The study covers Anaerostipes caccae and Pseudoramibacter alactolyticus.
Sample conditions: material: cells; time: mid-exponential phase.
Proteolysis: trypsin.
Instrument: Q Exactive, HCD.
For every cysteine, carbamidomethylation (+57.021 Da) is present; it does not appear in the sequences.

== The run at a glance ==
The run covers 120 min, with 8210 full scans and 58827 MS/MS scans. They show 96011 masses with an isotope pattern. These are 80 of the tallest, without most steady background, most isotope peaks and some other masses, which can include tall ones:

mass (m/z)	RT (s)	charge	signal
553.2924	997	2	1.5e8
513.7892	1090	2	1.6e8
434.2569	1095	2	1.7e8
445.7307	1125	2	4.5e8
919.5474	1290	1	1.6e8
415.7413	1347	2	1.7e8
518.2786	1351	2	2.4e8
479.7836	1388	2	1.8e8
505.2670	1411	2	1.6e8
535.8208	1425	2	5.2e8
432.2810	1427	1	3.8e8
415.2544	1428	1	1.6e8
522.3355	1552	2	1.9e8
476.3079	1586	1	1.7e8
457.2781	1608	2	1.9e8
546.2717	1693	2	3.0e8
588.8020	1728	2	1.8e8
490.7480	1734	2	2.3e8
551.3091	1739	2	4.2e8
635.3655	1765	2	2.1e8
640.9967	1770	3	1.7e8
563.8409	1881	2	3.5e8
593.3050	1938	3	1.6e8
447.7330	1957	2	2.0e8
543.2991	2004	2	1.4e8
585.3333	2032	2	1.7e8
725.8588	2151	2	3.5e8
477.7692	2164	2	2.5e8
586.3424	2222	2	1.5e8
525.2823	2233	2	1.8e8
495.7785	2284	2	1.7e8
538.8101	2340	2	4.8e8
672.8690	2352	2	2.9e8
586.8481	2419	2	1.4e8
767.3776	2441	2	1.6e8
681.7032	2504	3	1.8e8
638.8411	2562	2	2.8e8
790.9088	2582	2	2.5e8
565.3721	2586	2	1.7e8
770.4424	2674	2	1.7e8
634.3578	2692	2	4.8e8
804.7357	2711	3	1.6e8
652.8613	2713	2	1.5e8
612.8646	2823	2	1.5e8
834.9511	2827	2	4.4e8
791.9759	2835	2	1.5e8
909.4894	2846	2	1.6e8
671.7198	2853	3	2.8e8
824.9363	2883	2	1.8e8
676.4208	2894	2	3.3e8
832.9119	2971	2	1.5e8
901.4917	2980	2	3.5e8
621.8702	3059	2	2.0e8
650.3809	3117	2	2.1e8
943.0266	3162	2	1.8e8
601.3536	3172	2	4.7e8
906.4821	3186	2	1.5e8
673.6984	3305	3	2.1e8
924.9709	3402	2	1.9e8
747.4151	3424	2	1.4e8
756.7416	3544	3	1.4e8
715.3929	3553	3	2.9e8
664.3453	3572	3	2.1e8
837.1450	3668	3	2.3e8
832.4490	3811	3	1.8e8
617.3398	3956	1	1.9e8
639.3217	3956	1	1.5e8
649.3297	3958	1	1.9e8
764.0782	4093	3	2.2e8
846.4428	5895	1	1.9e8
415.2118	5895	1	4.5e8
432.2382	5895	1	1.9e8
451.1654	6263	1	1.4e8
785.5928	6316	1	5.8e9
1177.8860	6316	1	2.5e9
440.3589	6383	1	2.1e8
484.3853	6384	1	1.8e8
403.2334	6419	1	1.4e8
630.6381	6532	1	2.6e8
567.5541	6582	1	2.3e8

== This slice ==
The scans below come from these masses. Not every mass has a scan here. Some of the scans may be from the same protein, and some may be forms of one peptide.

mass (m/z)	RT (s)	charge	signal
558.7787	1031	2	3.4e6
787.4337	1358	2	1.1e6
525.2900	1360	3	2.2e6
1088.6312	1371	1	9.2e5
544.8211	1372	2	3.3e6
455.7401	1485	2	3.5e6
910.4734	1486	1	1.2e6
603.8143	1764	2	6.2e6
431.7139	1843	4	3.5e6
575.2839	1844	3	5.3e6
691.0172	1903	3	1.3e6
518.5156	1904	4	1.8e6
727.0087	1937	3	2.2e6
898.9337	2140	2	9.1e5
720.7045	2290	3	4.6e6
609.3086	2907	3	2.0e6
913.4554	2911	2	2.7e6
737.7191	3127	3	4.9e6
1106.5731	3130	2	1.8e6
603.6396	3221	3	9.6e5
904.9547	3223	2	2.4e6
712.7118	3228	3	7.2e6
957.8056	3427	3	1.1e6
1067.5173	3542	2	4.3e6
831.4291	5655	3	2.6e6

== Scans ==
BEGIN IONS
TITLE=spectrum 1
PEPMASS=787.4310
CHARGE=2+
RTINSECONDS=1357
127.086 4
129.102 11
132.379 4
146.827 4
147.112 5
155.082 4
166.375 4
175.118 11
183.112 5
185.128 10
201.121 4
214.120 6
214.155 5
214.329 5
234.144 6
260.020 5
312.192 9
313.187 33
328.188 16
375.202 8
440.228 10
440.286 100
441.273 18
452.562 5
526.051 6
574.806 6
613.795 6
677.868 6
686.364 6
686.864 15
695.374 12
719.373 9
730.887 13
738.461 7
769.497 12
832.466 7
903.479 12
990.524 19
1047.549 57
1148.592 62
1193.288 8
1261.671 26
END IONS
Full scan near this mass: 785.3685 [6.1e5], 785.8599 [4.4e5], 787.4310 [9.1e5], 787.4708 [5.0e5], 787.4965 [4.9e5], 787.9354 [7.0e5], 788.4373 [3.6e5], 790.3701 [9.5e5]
Candidate: LAQLTGSALSKEEAR
How sure: almost certain, 99%
Annotated peaks: {"y11": 1148.592, "y10": 1047.549, "b3": 313.187, "y12": 1261.671, "y9": 990.524, "y13-NH3++": 686.864, "y14++": 730.887, "y8": 903.479, "y13++": 695.374, "y1": 175.118, "b2": 185.128, "y6": 719.373, "y3": 375.202, "y7": 832.466, "y11++": 574.806, "y13-H2O++": 686.364}

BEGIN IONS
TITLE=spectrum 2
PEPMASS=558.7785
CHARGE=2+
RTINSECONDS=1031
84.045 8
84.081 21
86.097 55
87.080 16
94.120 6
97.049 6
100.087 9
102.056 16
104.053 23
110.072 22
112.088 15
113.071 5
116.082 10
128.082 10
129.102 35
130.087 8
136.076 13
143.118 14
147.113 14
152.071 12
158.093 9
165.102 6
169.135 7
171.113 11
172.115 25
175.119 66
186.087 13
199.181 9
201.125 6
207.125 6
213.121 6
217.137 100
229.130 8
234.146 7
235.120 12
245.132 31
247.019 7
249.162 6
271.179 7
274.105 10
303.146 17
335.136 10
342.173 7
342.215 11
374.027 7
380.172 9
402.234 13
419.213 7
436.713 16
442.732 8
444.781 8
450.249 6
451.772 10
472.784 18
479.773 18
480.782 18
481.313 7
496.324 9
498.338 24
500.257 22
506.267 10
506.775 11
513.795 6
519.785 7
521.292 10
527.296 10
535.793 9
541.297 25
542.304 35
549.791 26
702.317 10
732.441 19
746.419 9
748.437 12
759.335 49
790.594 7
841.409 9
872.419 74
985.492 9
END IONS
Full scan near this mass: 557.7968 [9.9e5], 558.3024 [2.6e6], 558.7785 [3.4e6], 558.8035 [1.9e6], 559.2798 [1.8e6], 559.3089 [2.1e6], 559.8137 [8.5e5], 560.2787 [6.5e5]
Candidate: MILGSDSHTR
How sure: almost certain, 99%
Annotated peaks: {"a2": 217.137, "y8": 872.419, "y1": 175.119, "immonium L/I": 86.097, "y7": 759.335, "b2": 245.132, "immonium M": 104.053, "immonium H": 110.072, "y4": 500.257, "y8++": 436.713, "immonium R-NH3": 112.088, "y6": 702.317, "y1-NH3": 158.093, "y7++": 380.172}

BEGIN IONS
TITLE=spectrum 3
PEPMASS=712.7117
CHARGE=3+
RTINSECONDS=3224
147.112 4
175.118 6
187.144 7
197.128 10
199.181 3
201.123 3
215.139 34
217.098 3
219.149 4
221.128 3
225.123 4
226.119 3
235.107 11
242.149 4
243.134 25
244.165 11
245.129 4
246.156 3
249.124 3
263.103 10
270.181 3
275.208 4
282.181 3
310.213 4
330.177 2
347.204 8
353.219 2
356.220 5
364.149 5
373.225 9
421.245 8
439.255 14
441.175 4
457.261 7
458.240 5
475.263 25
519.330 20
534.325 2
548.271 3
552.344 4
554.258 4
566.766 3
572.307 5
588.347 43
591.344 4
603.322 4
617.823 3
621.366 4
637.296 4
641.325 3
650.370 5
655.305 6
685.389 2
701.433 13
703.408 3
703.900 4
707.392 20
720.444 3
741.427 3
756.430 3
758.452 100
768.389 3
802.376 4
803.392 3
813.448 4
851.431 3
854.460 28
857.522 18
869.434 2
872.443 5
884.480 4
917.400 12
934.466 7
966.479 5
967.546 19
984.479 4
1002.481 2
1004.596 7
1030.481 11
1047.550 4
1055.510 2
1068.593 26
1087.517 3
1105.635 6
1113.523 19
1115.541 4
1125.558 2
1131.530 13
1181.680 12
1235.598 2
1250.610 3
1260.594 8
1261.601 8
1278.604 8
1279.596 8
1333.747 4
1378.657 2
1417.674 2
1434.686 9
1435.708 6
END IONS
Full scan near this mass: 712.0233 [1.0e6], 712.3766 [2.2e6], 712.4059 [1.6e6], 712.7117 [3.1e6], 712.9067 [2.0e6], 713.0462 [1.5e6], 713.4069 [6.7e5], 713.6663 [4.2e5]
Candidate: FDTLTSHDITFVGIIQTAR at M+1
How sure: almost certain, 99%
Annotated peaks: {"y7": 758.452, "y5": 588.347, "internal TL": 215.139, "y4": 475.263, "b10-H2O": 1113.523, "y8": 857.522, "b10": 1131.530, "y6": 701.433, "b8": 917.400, "b9": 1030.481, "a2": 235.107, "internal TL-H2O": 197.128, "b2": 263.103, "b13": 1434.686, "y3": 347.204, "b11-H2O isotope": 1261.601, "b11": 1278.604, "b11-H2O": 1260.594, "internal TL-CO": 187.144, "y9": 1004.596, "y1": 175.118, "y10": 1105.635, "y4-NH3": 458.240, "b3": 364.149, "internal IQ": 242.149, "y12": 1333.747, "b7": 802.376, "internal TSHD": 441.175, "internal TF": 249.124, "internal TF-CO": 221.128, "y2": 246.156, "internal VGI": 270.181, "a11": 1250.610, "y7-NH3": 741.427, "y3-NH3": 330.177}

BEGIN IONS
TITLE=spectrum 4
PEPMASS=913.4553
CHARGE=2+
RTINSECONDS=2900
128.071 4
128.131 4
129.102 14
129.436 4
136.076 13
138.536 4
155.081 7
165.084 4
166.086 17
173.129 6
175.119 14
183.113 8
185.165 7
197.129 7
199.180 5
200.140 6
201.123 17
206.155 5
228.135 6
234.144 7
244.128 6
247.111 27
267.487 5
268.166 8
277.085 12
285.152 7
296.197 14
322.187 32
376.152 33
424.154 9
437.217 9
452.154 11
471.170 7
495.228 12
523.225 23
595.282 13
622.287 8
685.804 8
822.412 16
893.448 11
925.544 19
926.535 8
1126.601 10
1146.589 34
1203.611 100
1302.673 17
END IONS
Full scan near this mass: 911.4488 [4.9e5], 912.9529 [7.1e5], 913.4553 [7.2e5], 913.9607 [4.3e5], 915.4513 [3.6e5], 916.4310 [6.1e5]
Candidate: VM[Oxidation]EFVGPGVANLSADFR at M+1
How sure: almost certain, 99%
Annotated peaks: {"y12": 1203.611, "y11": 1146.589, "b3": 376.152, "y2": 322.187, "b2": 247.111, "b4": 523.225, "internal LS": 201.123, "y13": 1302.673, "y7": 822.412, "y1": 175.119, "y5": 595.282, "internal M[Oxidation]E": 277.085, "a4": 495.228, "y8": 893.448, "internal M[Oxidation]EF": 424.154, "y3": 437.217, "b2-CH4SO": 183.113, "b5": 622.287, "internal GP": 155.081, "internal NL": 228.135, "internal LS-CO": 173.129, "internal NL-CO": 200.140}

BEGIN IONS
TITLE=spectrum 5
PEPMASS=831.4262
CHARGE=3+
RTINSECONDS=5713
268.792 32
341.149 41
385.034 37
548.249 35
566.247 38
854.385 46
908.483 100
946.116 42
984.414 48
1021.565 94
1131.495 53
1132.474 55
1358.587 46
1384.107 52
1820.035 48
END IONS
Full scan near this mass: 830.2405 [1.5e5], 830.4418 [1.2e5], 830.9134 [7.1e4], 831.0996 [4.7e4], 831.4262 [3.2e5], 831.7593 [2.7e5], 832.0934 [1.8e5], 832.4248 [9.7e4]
Candidate: GVGPQDVALAIIGAVFECGYVNN[Deamidated]K
How sure: less likely, 15%
Other candidates: GVGPQDVALAIIGAVFECGYVN[Deamidated]NK - less likely, 15%
Too few site-determining ions to place the modification firmly.
Annotated peaks under the best match: {"b10": 908.483, "b11": 1021.565, "y9": 1131.495, "y8": 984.414, "y12": 1358.587, "internal PQD": 341.149, "y9++": 566.247}

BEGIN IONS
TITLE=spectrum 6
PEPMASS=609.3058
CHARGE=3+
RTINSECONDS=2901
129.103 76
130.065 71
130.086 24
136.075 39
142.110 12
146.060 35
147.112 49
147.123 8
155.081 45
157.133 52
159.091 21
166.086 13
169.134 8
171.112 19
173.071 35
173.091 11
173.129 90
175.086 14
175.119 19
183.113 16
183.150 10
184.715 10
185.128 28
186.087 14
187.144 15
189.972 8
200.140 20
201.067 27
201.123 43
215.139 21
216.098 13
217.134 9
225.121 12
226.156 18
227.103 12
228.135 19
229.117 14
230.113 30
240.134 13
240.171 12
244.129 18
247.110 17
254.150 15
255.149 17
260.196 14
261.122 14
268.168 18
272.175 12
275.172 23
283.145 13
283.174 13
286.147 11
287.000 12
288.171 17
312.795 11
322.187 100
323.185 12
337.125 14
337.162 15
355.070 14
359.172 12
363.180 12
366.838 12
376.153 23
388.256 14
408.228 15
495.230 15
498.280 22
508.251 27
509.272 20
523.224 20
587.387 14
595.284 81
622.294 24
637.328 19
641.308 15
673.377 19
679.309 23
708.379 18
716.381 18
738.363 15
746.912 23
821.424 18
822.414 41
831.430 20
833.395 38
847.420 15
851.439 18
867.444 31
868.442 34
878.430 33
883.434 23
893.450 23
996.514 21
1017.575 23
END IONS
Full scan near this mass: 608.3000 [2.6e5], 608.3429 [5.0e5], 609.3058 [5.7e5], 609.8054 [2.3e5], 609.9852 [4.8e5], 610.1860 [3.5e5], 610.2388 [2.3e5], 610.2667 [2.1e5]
Candidate: VM[Oxidation]EFVGPGVANLSADFR at M+1
How sure: almost certain, 99%
Annotated peaks: {"y2": 322.187, "y5": 595.284, "y7": 822.414, "b8": 833.395, "y4": 508.251, "b5": 622.294, "b3": 376.153, "y8": 893.450, "b6": 679.309, "b4": 523.224, "y1": 175.119, "internal GVA": 228.135, "y6": 708.379, "y14-H2O++": 716.381, "b2": 247.110, "b2-CH4SO": 183.113, "internal VGP": 254.150, "a4": 495.230}

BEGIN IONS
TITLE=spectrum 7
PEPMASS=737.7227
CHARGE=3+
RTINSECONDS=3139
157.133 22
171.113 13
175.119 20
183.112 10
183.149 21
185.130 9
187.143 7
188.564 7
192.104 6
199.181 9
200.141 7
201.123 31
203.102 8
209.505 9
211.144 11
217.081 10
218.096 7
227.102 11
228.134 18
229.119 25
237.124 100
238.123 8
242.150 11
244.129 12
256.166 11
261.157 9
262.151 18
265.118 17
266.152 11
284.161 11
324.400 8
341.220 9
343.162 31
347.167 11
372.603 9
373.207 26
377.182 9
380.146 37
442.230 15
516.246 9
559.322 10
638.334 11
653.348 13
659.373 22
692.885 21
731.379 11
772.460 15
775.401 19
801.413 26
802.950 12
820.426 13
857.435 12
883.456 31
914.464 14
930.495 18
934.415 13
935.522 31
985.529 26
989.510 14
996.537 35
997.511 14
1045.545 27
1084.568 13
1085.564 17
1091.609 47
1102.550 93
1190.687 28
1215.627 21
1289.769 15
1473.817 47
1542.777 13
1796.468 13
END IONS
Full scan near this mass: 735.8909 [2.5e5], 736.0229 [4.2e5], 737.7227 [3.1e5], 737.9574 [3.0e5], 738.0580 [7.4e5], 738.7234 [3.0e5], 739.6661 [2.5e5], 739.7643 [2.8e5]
Candidate: TYDINMPSVVGVYLTGKPEK
How sure: highly likely, 90%
Annotated peaks: {"a2": 237.124, "y10": 1091.609, "y14": 1473.817, "b3": 380.146, "y8": 935.522, "internal DIN": 343.162, "y11": 1190.687, "y3": 373.207, "y6": 659.373, "b2": 265.118, "y12": 1289.769, "y7": 772.460, "y15++": 802.950, "internal PSV-H2O": 266.152, "internal VVG": 256.166, "y4-H2O++": 242.150, "internal PSV": 284.161}

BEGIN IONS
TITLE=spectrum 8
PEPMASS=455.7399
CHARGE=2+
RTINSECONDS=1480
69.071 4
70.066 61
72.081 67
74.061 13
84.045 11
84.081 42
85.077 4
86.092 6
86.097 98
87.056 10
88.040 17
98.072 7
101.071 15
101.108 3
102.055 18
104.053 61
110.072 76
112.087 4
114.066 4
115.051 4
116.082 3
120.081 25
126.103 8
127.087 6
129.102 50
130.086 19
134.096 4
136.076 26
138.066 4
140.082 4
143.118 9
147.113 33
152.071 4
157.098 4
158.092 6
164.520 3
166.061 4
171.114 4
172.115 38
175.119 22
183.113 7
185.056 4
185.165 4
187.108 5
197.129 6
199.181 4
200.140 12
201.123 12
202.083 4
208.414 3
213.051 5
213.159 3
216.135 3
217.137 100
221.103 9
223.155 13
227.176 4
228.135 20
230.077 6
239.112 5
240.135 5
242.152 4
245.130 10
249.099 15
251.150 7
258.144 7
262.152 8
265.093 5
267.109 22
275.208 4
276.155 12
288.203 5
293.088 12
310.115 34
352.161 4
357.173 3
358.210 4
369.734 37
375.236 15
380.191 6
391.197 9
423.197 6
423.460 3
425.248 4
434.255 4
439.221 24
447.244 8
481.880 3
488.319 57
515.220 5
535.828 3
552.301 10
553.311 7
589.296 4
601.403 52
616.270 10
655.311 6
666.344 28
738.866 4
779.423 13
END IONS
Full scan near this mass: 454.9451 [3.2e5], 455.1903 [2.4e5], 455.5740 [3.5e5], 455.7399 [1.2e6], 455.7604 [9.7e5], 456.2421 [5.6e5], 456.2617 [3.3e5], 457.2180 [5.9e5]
Candidate: MINLYEK
How sure: almost certain, 99%
Annotated peaks: {"a2": 217.137, "immonium L/I": 86.097, "immonium M": 104.053, "y1-H2O": 129.102, "immonium K-NH3": 84.081, "y1": 147.113, "y5": 666.344, "immonium Y": 136.076, "y3": 439.221, "y1-NH3": 130.086, "immonium E": 102.055, "y6": 779.423, "y2": 276.155, "immonium E-H2O": 84.045, "b2": 245.130, "immonium N": 87.056, "y4": 552.301, "internal NLY": 391.197, "y2-H2O": 258.144, "immonium K": 101.108}

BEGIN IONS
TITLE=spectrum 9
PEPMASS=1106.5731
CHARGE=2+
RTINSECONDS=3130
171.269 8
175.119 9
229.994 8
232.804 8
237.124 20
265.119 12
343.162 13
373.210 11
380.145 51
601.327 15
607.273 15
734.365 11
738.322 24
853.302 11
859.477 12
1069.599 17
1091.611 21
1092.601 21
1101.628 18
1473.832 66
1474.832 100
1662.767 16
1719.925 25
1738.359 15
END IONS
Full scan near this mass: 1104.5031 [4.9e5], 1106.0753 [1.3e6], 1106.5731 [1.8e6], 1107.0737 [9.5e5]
Candidate: TYDINMPSVVGVYLTGKPEK at M+1
How sure: highly likely, 90%
Annotated peaks: {"y14 isotope": 1474.832, "y14": 1473.832, "b3": 380.145, "b6": 738.322, "y10": 1091.611, "a2": 237.124, "b5": 607.273, "internal DIN": 343.162, "b2": 265.119, "y3": 373.210}

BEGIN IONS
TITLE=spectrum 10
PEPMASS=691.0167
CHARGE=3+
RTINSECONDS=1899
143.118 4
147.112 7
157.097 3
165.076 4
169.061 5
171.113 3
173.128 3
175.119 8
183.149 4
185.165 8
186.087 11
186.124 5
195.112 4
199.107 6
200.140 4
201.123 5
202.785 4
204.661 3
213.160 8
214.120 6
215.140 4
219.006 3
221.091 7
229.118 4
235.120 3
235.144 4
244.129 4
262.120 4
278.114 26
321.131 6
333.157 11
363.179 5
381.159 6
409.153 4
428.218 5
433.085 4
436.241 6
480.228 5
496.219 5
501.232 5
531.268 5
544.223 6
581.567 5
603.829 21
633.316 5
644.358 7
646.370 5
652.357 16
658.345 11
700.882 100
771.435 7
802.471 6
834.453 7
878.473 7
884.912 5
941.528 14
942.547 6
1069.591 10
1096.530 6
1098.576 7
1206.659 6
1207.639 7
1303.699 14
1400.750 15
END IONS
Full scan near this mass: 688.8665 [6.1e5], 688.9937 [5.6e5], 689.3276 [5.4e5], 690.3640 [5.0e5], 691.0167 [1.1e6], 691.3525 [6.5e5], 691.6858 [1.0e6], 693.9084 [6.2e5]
Candidate: YGGMYVPPHQAVIHQFAR
How sure: almost certain, 99%
Annotated peaks: {"y12++": 700.882, "b3": 278.114, "y10++": 603.829, "y11++": 652.357, "y12": 1400.750, "y8": 941.528, "y11": 1303.699, "y5": 658.345, "y9": 1069.591, "y1": 175.119, "internal VI": 213.160, "internal VI-CO": 185.165, "y6": 771.435, "b2": 221.091, "y10": 1206.659, "a4": 381.159, "internal PHQ": 363.179, "internal PHQAVI": 646.370, "internal PPHQA": 531.268, "internal AV-CO": 143.118, "internal PP": 195.112, "b4": 409.153, "internal PH": 235.120, "internal AV": 171.113}

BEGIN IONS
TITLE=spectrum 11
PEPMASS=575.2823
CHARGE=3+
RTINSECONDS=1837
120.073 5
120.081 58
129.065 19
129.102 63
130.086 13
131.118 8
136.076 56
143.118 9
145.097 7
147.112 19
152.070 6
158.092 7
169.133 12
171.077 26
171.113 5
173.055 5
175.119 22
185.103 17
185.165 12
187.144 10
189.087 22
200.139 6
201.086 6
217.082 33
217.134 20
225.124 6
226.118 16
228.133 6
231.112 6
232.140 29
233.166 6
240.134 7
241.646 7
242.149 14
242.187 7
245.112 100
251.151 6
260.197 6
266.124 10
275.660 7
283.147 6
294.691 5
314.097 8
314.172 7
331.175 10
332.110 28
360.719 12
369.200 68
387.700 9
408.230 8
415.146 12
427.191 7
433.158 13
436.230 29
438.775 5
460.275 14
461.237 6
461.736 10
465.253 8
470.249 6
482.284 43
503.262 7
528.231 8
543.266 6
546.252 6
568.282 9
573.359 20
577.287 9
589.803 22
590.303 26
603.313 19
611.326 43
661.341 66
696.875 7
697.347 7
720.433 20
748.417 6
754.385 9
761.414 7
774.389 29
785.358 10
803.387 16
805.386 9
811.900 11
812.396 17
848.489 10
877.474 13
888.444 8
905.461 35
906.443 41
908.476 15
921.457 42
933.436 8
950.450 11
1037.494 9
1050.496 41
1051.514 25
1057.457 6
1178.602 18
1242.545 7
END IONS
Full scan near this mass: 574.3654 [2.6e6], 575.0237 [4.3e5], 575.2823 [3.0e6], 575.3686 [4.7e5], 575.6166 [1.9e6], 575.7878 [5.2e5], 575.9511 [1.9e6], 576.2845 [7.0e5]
Candidate: TDDTIKEFYEIHGR
How sure: almost certain, 99%
Annotated peaks: {"y3": 369.200, "immonium F": 120.081, "immonium Y": 136.076, "y4": 482.284, "y5": 611.326, "y7": 921.457, "y8": 1050.496, "b2": 217.082, "y2": 232.140, "y6": 774.389, "b3": 332.110, "y9++ isotope": 590.303, "y1": 175.119, "a2": 189.087, "y9++": 589.803, "y9": 1178.602, "y3++": 185.103, "y13++ isotope": 812.396, "b7": 803.387, "b4": 433.158, "b4-H2O": 415.146, "y13++": 811.900, "b8": 950.450, "b7-H2O": 785.358, "y6++": 387.700, "y12++": 754.385, "b5-H2O": 528.231, "y4-NH3": 465.253, "b8-NH3": 933.436, "b3-H2O": 314.097, "b10": 1242.545, "y11++": 696.875, "y1-NH3": 158.092, "y4++": 241.646, "internal IK": 242.187, "internal IH": 251.151, "y7++": 461.237}

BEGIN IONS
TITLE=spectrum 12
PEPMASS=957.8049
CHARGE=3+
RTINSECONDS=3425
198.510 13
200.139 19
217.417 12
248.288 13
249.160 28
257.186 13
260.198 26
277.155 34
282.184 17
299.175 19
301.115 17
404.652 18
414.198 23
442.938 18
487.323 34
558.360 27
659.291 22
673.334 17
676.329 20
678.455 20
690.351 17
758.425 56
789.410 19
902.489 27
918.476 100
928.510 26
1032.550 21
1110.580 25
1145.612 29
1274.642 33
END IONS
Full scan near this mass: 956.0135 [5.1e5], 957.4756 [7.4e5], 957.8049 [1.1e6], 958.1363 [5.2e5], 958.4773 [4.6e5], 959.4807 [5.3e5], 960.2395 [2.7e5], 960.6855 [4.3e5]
Candidate: LYVDQGIIAGCAGGGYENICEAANILK at M+2
How sure: highly likely, 90%
Annotated peaks: {"y8": 918.476, "y4": 487.323, "b2": 277.155, "y11": 1274.642, "y10": 1145.612, "a2": 249.160, "y5": 558.360, "b8": 902.489, "y2": 260.198, "internal DQGI": 414.198, "b6": 676.329, "b7": 789.410, "internal DQG": 301.115}

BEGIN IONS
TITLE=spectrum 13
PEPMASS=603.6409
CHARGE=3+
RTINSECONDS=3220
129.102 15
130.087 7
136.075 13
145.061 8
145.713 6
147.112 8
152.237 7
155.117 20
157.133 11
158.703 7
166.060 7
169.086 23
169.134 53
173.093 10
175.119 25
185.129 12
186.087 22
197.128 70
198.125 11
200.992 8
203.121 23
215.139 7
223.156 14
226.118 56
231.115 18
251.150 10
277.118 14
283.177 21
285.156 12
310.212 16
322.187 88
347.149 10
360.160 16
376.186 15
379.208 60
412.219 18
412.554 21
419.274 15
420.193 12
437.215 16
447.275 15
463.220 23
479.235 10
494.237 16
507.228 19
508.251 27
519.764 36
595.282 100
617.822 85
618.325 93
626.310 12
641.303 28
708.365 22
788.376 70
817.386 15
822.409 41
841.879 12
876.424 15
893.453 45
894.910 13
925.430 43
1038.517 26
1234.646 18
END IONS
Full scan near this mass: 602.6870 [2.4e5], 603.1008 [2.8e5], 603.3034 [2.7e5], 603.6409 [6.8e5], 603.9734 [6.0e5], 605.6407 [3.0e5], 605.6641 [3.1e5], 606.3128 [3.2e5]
Candidate: VMEFVGPGVANLSADFR
How sure: almost certain, 99%
Annotated peaks: {"y5": 595.282, "y2": 322.187, "y8": 893.453, "y7": 822.409, "y4": 508.251, "y1": 175.119, "a2": 203.121, "y6": 708.365, "b4": 507.228, "b2": 231.115, "y3": 437.215, "b3": 360.160, "y8-NH3": 876.424, "b8": 817.386, "internal EFV": 376.186, "internal VAN": 285.156, "y3-NH3": 420.193, "a4": 479.235}

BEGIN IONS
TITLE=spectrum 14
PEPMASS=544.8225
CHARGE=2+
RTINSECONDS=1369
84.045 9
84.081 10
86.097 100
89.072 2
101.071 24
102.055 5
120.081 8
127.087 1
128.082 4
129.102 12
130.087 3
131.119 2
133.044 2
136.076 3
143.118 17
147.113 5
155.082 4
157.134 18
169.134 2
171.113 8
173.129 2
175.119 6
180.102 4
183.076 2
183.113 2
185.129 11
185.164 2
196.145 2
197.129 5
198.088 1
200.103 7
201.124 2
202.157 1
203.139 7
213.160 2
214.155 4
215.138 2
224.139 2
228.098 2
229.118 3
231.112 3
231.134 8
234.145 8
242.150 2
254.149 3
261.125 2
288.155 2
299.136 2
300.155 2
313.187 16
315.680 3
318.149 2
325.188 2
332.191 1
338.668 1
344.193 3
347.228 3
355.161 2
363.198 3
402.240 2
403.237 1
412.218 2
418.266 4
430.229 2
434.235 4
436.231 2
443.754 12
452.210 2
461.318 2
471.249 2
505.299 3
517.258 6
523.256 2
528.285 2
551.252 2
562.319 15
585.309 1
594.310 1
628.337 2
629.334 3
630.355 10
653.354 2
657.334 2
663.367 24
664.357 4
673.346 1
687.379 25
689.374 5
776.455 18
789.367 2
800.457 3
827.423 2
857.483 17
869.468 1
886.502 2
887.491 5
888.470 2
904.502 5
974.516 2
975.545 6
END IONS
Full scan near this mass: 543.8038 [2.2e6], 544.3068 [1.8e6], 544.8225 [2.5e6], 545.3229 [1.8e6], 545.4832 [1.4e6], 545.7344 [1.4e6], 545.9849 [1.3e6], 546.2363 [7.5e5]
Compared with scan 1, the neutral mass is about 485.22 Da lighter. Shared peaks include scan 1's b2 and b3. Shifted by that mass, divided by the ion's charge: scan 1's y8 to 418.266 (y4 here), y9 to 505.299 (y5 here), y10 to 562.319 (y6 here), y11 to 663.367 (y7 here), y11++ to 332.191 (y7++ here).
Candidate: LAQLTGSALSK
How sure: almost certain, 99%
Annotated peaks: {"immonium L/I": 86.097, "y7": 663.367, "immonium Q": 101.071, "y8": 776.455, "a2": 157.134, "b3": 313.187, "y6": 562.319, "y1-H2O": 129.102, "y9-H2O++": 443.754, "b2": 185.129, "immonium K-NH3": 84.081, "immonium Q-NH3": 84.045, "y2": 234.145, "internal AQ": 200.103, "y10": 975.545, "internal LT-H2O": 197.129, "y9-NH3": 887.491, "y1": 147.113, "y9": 904.502, "internal QL-CO": 214.155, "y4": 418.266, "y1-NH3": 130.087, "y5": 505.299, "y3": 347.228, "internal LS": 201.124, "internal QL": 242.150, "internal LS-CO": 173.129, "internal LT": 215.138, "y9-H2O": 886.502, "internal LS-H2O": 183.113, "y7++": 332.191}

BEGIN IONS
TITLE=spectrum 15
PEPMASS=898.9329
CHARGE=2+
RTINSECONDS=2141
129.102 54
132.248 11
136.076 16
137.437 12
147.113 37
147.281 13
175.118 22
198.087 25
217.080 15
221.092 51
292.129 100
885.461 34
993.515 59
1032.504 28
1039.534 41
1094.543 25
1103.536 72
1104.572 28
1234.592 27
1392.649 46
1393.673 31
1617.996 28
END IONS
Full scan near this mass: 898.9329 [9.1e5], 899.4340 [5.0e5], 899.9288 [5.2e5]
Candidate: YGALGTMAM[Oxidation]GEGGPELVK
How sure: highly likely, 90%
Annotated peaks: {"b3": 292.129, "y11": 1103.536, "y1-H2O": 129.102, "b2": 221.092, "y14": 1392.649, "y11-CH4SO": 1039.534, "y1": 147.113, "y9": 885.461, "y10": 1032.504, "y12": 1234.592, "immonium Y": 136.076}

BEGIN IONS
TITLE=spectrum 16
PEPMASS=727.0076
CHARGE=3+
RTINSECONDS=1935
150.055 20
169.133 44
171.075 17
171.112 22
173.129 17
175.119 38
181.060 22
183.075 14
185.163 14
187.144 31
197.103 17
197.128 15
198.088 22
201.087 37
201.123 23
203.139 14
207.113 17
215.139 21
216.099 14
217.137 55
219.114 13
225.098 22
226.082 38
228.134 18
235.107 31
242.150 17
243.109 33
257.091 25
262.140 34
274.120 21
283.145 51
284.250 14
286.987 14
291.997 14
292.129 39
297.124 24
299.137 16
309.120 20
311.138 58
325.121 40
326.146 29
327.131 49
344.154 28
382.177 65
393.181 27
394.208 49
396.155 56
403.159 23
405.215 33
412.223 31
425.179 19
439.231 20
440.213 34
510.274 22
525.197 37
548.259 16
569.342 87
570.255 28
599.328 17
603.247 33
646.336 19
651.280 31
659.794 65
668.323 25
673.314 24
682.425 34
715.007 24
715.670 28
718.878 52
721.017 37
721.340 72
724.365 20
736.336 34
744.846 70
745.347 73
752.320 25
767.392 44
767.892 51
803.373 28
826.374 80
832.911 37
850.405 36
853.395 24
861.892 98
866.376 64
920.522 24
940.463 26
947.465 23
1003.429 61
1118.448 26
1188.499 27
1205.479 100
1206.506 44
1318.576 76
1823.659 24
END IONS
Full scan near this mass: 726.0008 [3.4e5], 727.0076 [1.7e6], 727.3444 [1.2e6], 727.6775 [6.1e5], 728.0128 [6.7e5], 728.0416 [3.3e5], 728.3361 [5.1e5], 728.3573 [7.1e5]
Candidate: QNTIAYGILSDHNTSGNMDK
How sure: almost certain, 99%
Annotated peaks: {"y11": 1205.479, "y16++": 861.892, "y15++": 826.374, "y12": 1318.576, "y14++ isotope": 745.347, "p-NH3+++": 721.340, "y14++": 744.846, "y12++": 659.794, "y8": 866.376, "y9": 1003.429, "b3-NH3": 327.131, "internal AYG": 292.129, "b2-NH3": 226.082, "p-H2O+++": 721.017, "y14-NH3++": 736.336, "b4-NH3": 440.213, "y2": 262.140, "y11++": 603.247, "internal IAYG": 405.215, "b2": 243.109, "y6": 651.280, "y6++": 326.146, "b3": 344.154, "y3": 393.181, "y10": 1118.448, "y7": 752.320, "y16-NH3++": 853.395, "b2-H2O": 225.098, "b5-H2O": 510.274, "b4-H2O": 439.231, "y8-NH3++": 425.179}

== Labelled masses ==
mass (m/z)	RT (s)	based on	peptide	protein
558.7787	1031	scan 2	MILGSDSHTR	Aconitase domain protein (B0MCB1)
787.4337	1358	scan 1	LAQLTGSALSKEEAR	Aconitase domain protein (B0MCB1)
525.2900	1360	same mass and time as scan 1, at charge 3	LAQLTGSALSKEEAR	Aconitase domain protein (B0MCB1)
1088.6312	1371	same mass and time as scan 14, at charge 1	LAQLTGSALSK	Aconitase domain protein (B0MCB1)
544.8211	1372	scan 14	LAQLTGSALSK	Aconitase domain protein (B0MCB1)
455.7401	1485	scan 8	MINLYEK	Aconitase domain protein (B0MCB1)
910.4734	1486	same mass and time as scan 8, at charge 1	MINLYEK	Aconitase domain protein (B0MCB1)
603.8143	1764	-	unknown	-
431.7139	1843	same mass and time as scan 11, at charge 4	TDDTIKEFYEIHGR	Aconitase domain protein (B0MCB1)
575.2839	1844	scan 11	TDDTIKEFYEIHGR	Aconitase domain protein (B0MCB1)
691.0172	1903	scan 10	YGGMYVPPHQAVIHQFAR	Aconitase domain protein (B0MCB1)
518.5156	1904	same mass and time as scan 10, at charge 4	YGGMYVPPHQAVIHQFAR	Aconitase domain protein (B0MCB1)
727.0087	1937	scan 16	QNTIAYGILSDHNTSGNMDK	Aconitase domain protein (B0MCB1)
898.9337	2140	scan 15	YGALGTMAM[Oxidation]GEGGPELVK	Aconitase domain protein (B0MCB1)
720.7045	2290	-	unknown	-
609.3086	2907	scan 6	VM[Oxidation]EFVGPGVANLSADFR at M+1	Aconitase domain protein (B0MCB1)
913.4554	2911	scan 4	VM[Oxidation]EFVGPGVANLSADFR at M+1	Aconitase domain protein (B0MCB1)
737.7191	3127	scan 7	TYDINMPSVVGVYLTGKPEK	Aconitase domain protein (B0MCB1)
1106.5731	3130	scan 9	TYDINMPSVVGVYLTGKPEK at M+1	Aconitase domain protein (B0MCB1)
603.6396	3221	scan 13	VMEFVGPGVANLSADFR	Aconitase domain protein (B0MCB1)
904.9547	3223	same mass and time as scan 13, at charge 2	VMEFVGPGVANLSADFR	Aconitase domain protein (B0MCB1)
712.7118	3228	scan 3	FDTLTSHDITFVGIIQTAR at M+1	Aconitase domain protein (B0MCB1)
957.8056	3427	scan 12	LYVDQGIIAGCAGGGYENICEAANILK at M+2	Aconitase domain protein (B0MCB1)
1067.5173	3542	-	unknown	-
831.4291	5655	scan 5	GVGPQDVALAIIGAVFECGYVNN[Deamidated]K (only a guess)	Aconitase domain protein (B0MCB1), if the peptide is right

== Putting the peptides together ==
- Scans 1, 2, 3, 4, 6, 7, 8, 9, 10, 11, 12, 13, 14, 15 and 16: 12 peptides of Aconitase domain protein (ANACAC_01202, B0MCB1, Anaerostipes caccae). These scans cover residues 1-7, 26-60, 65-83, 125-142, 151-178, 184-203, 228-244, 263-276 and 357-383 of its 762 residues. Scan 5 may belong here too.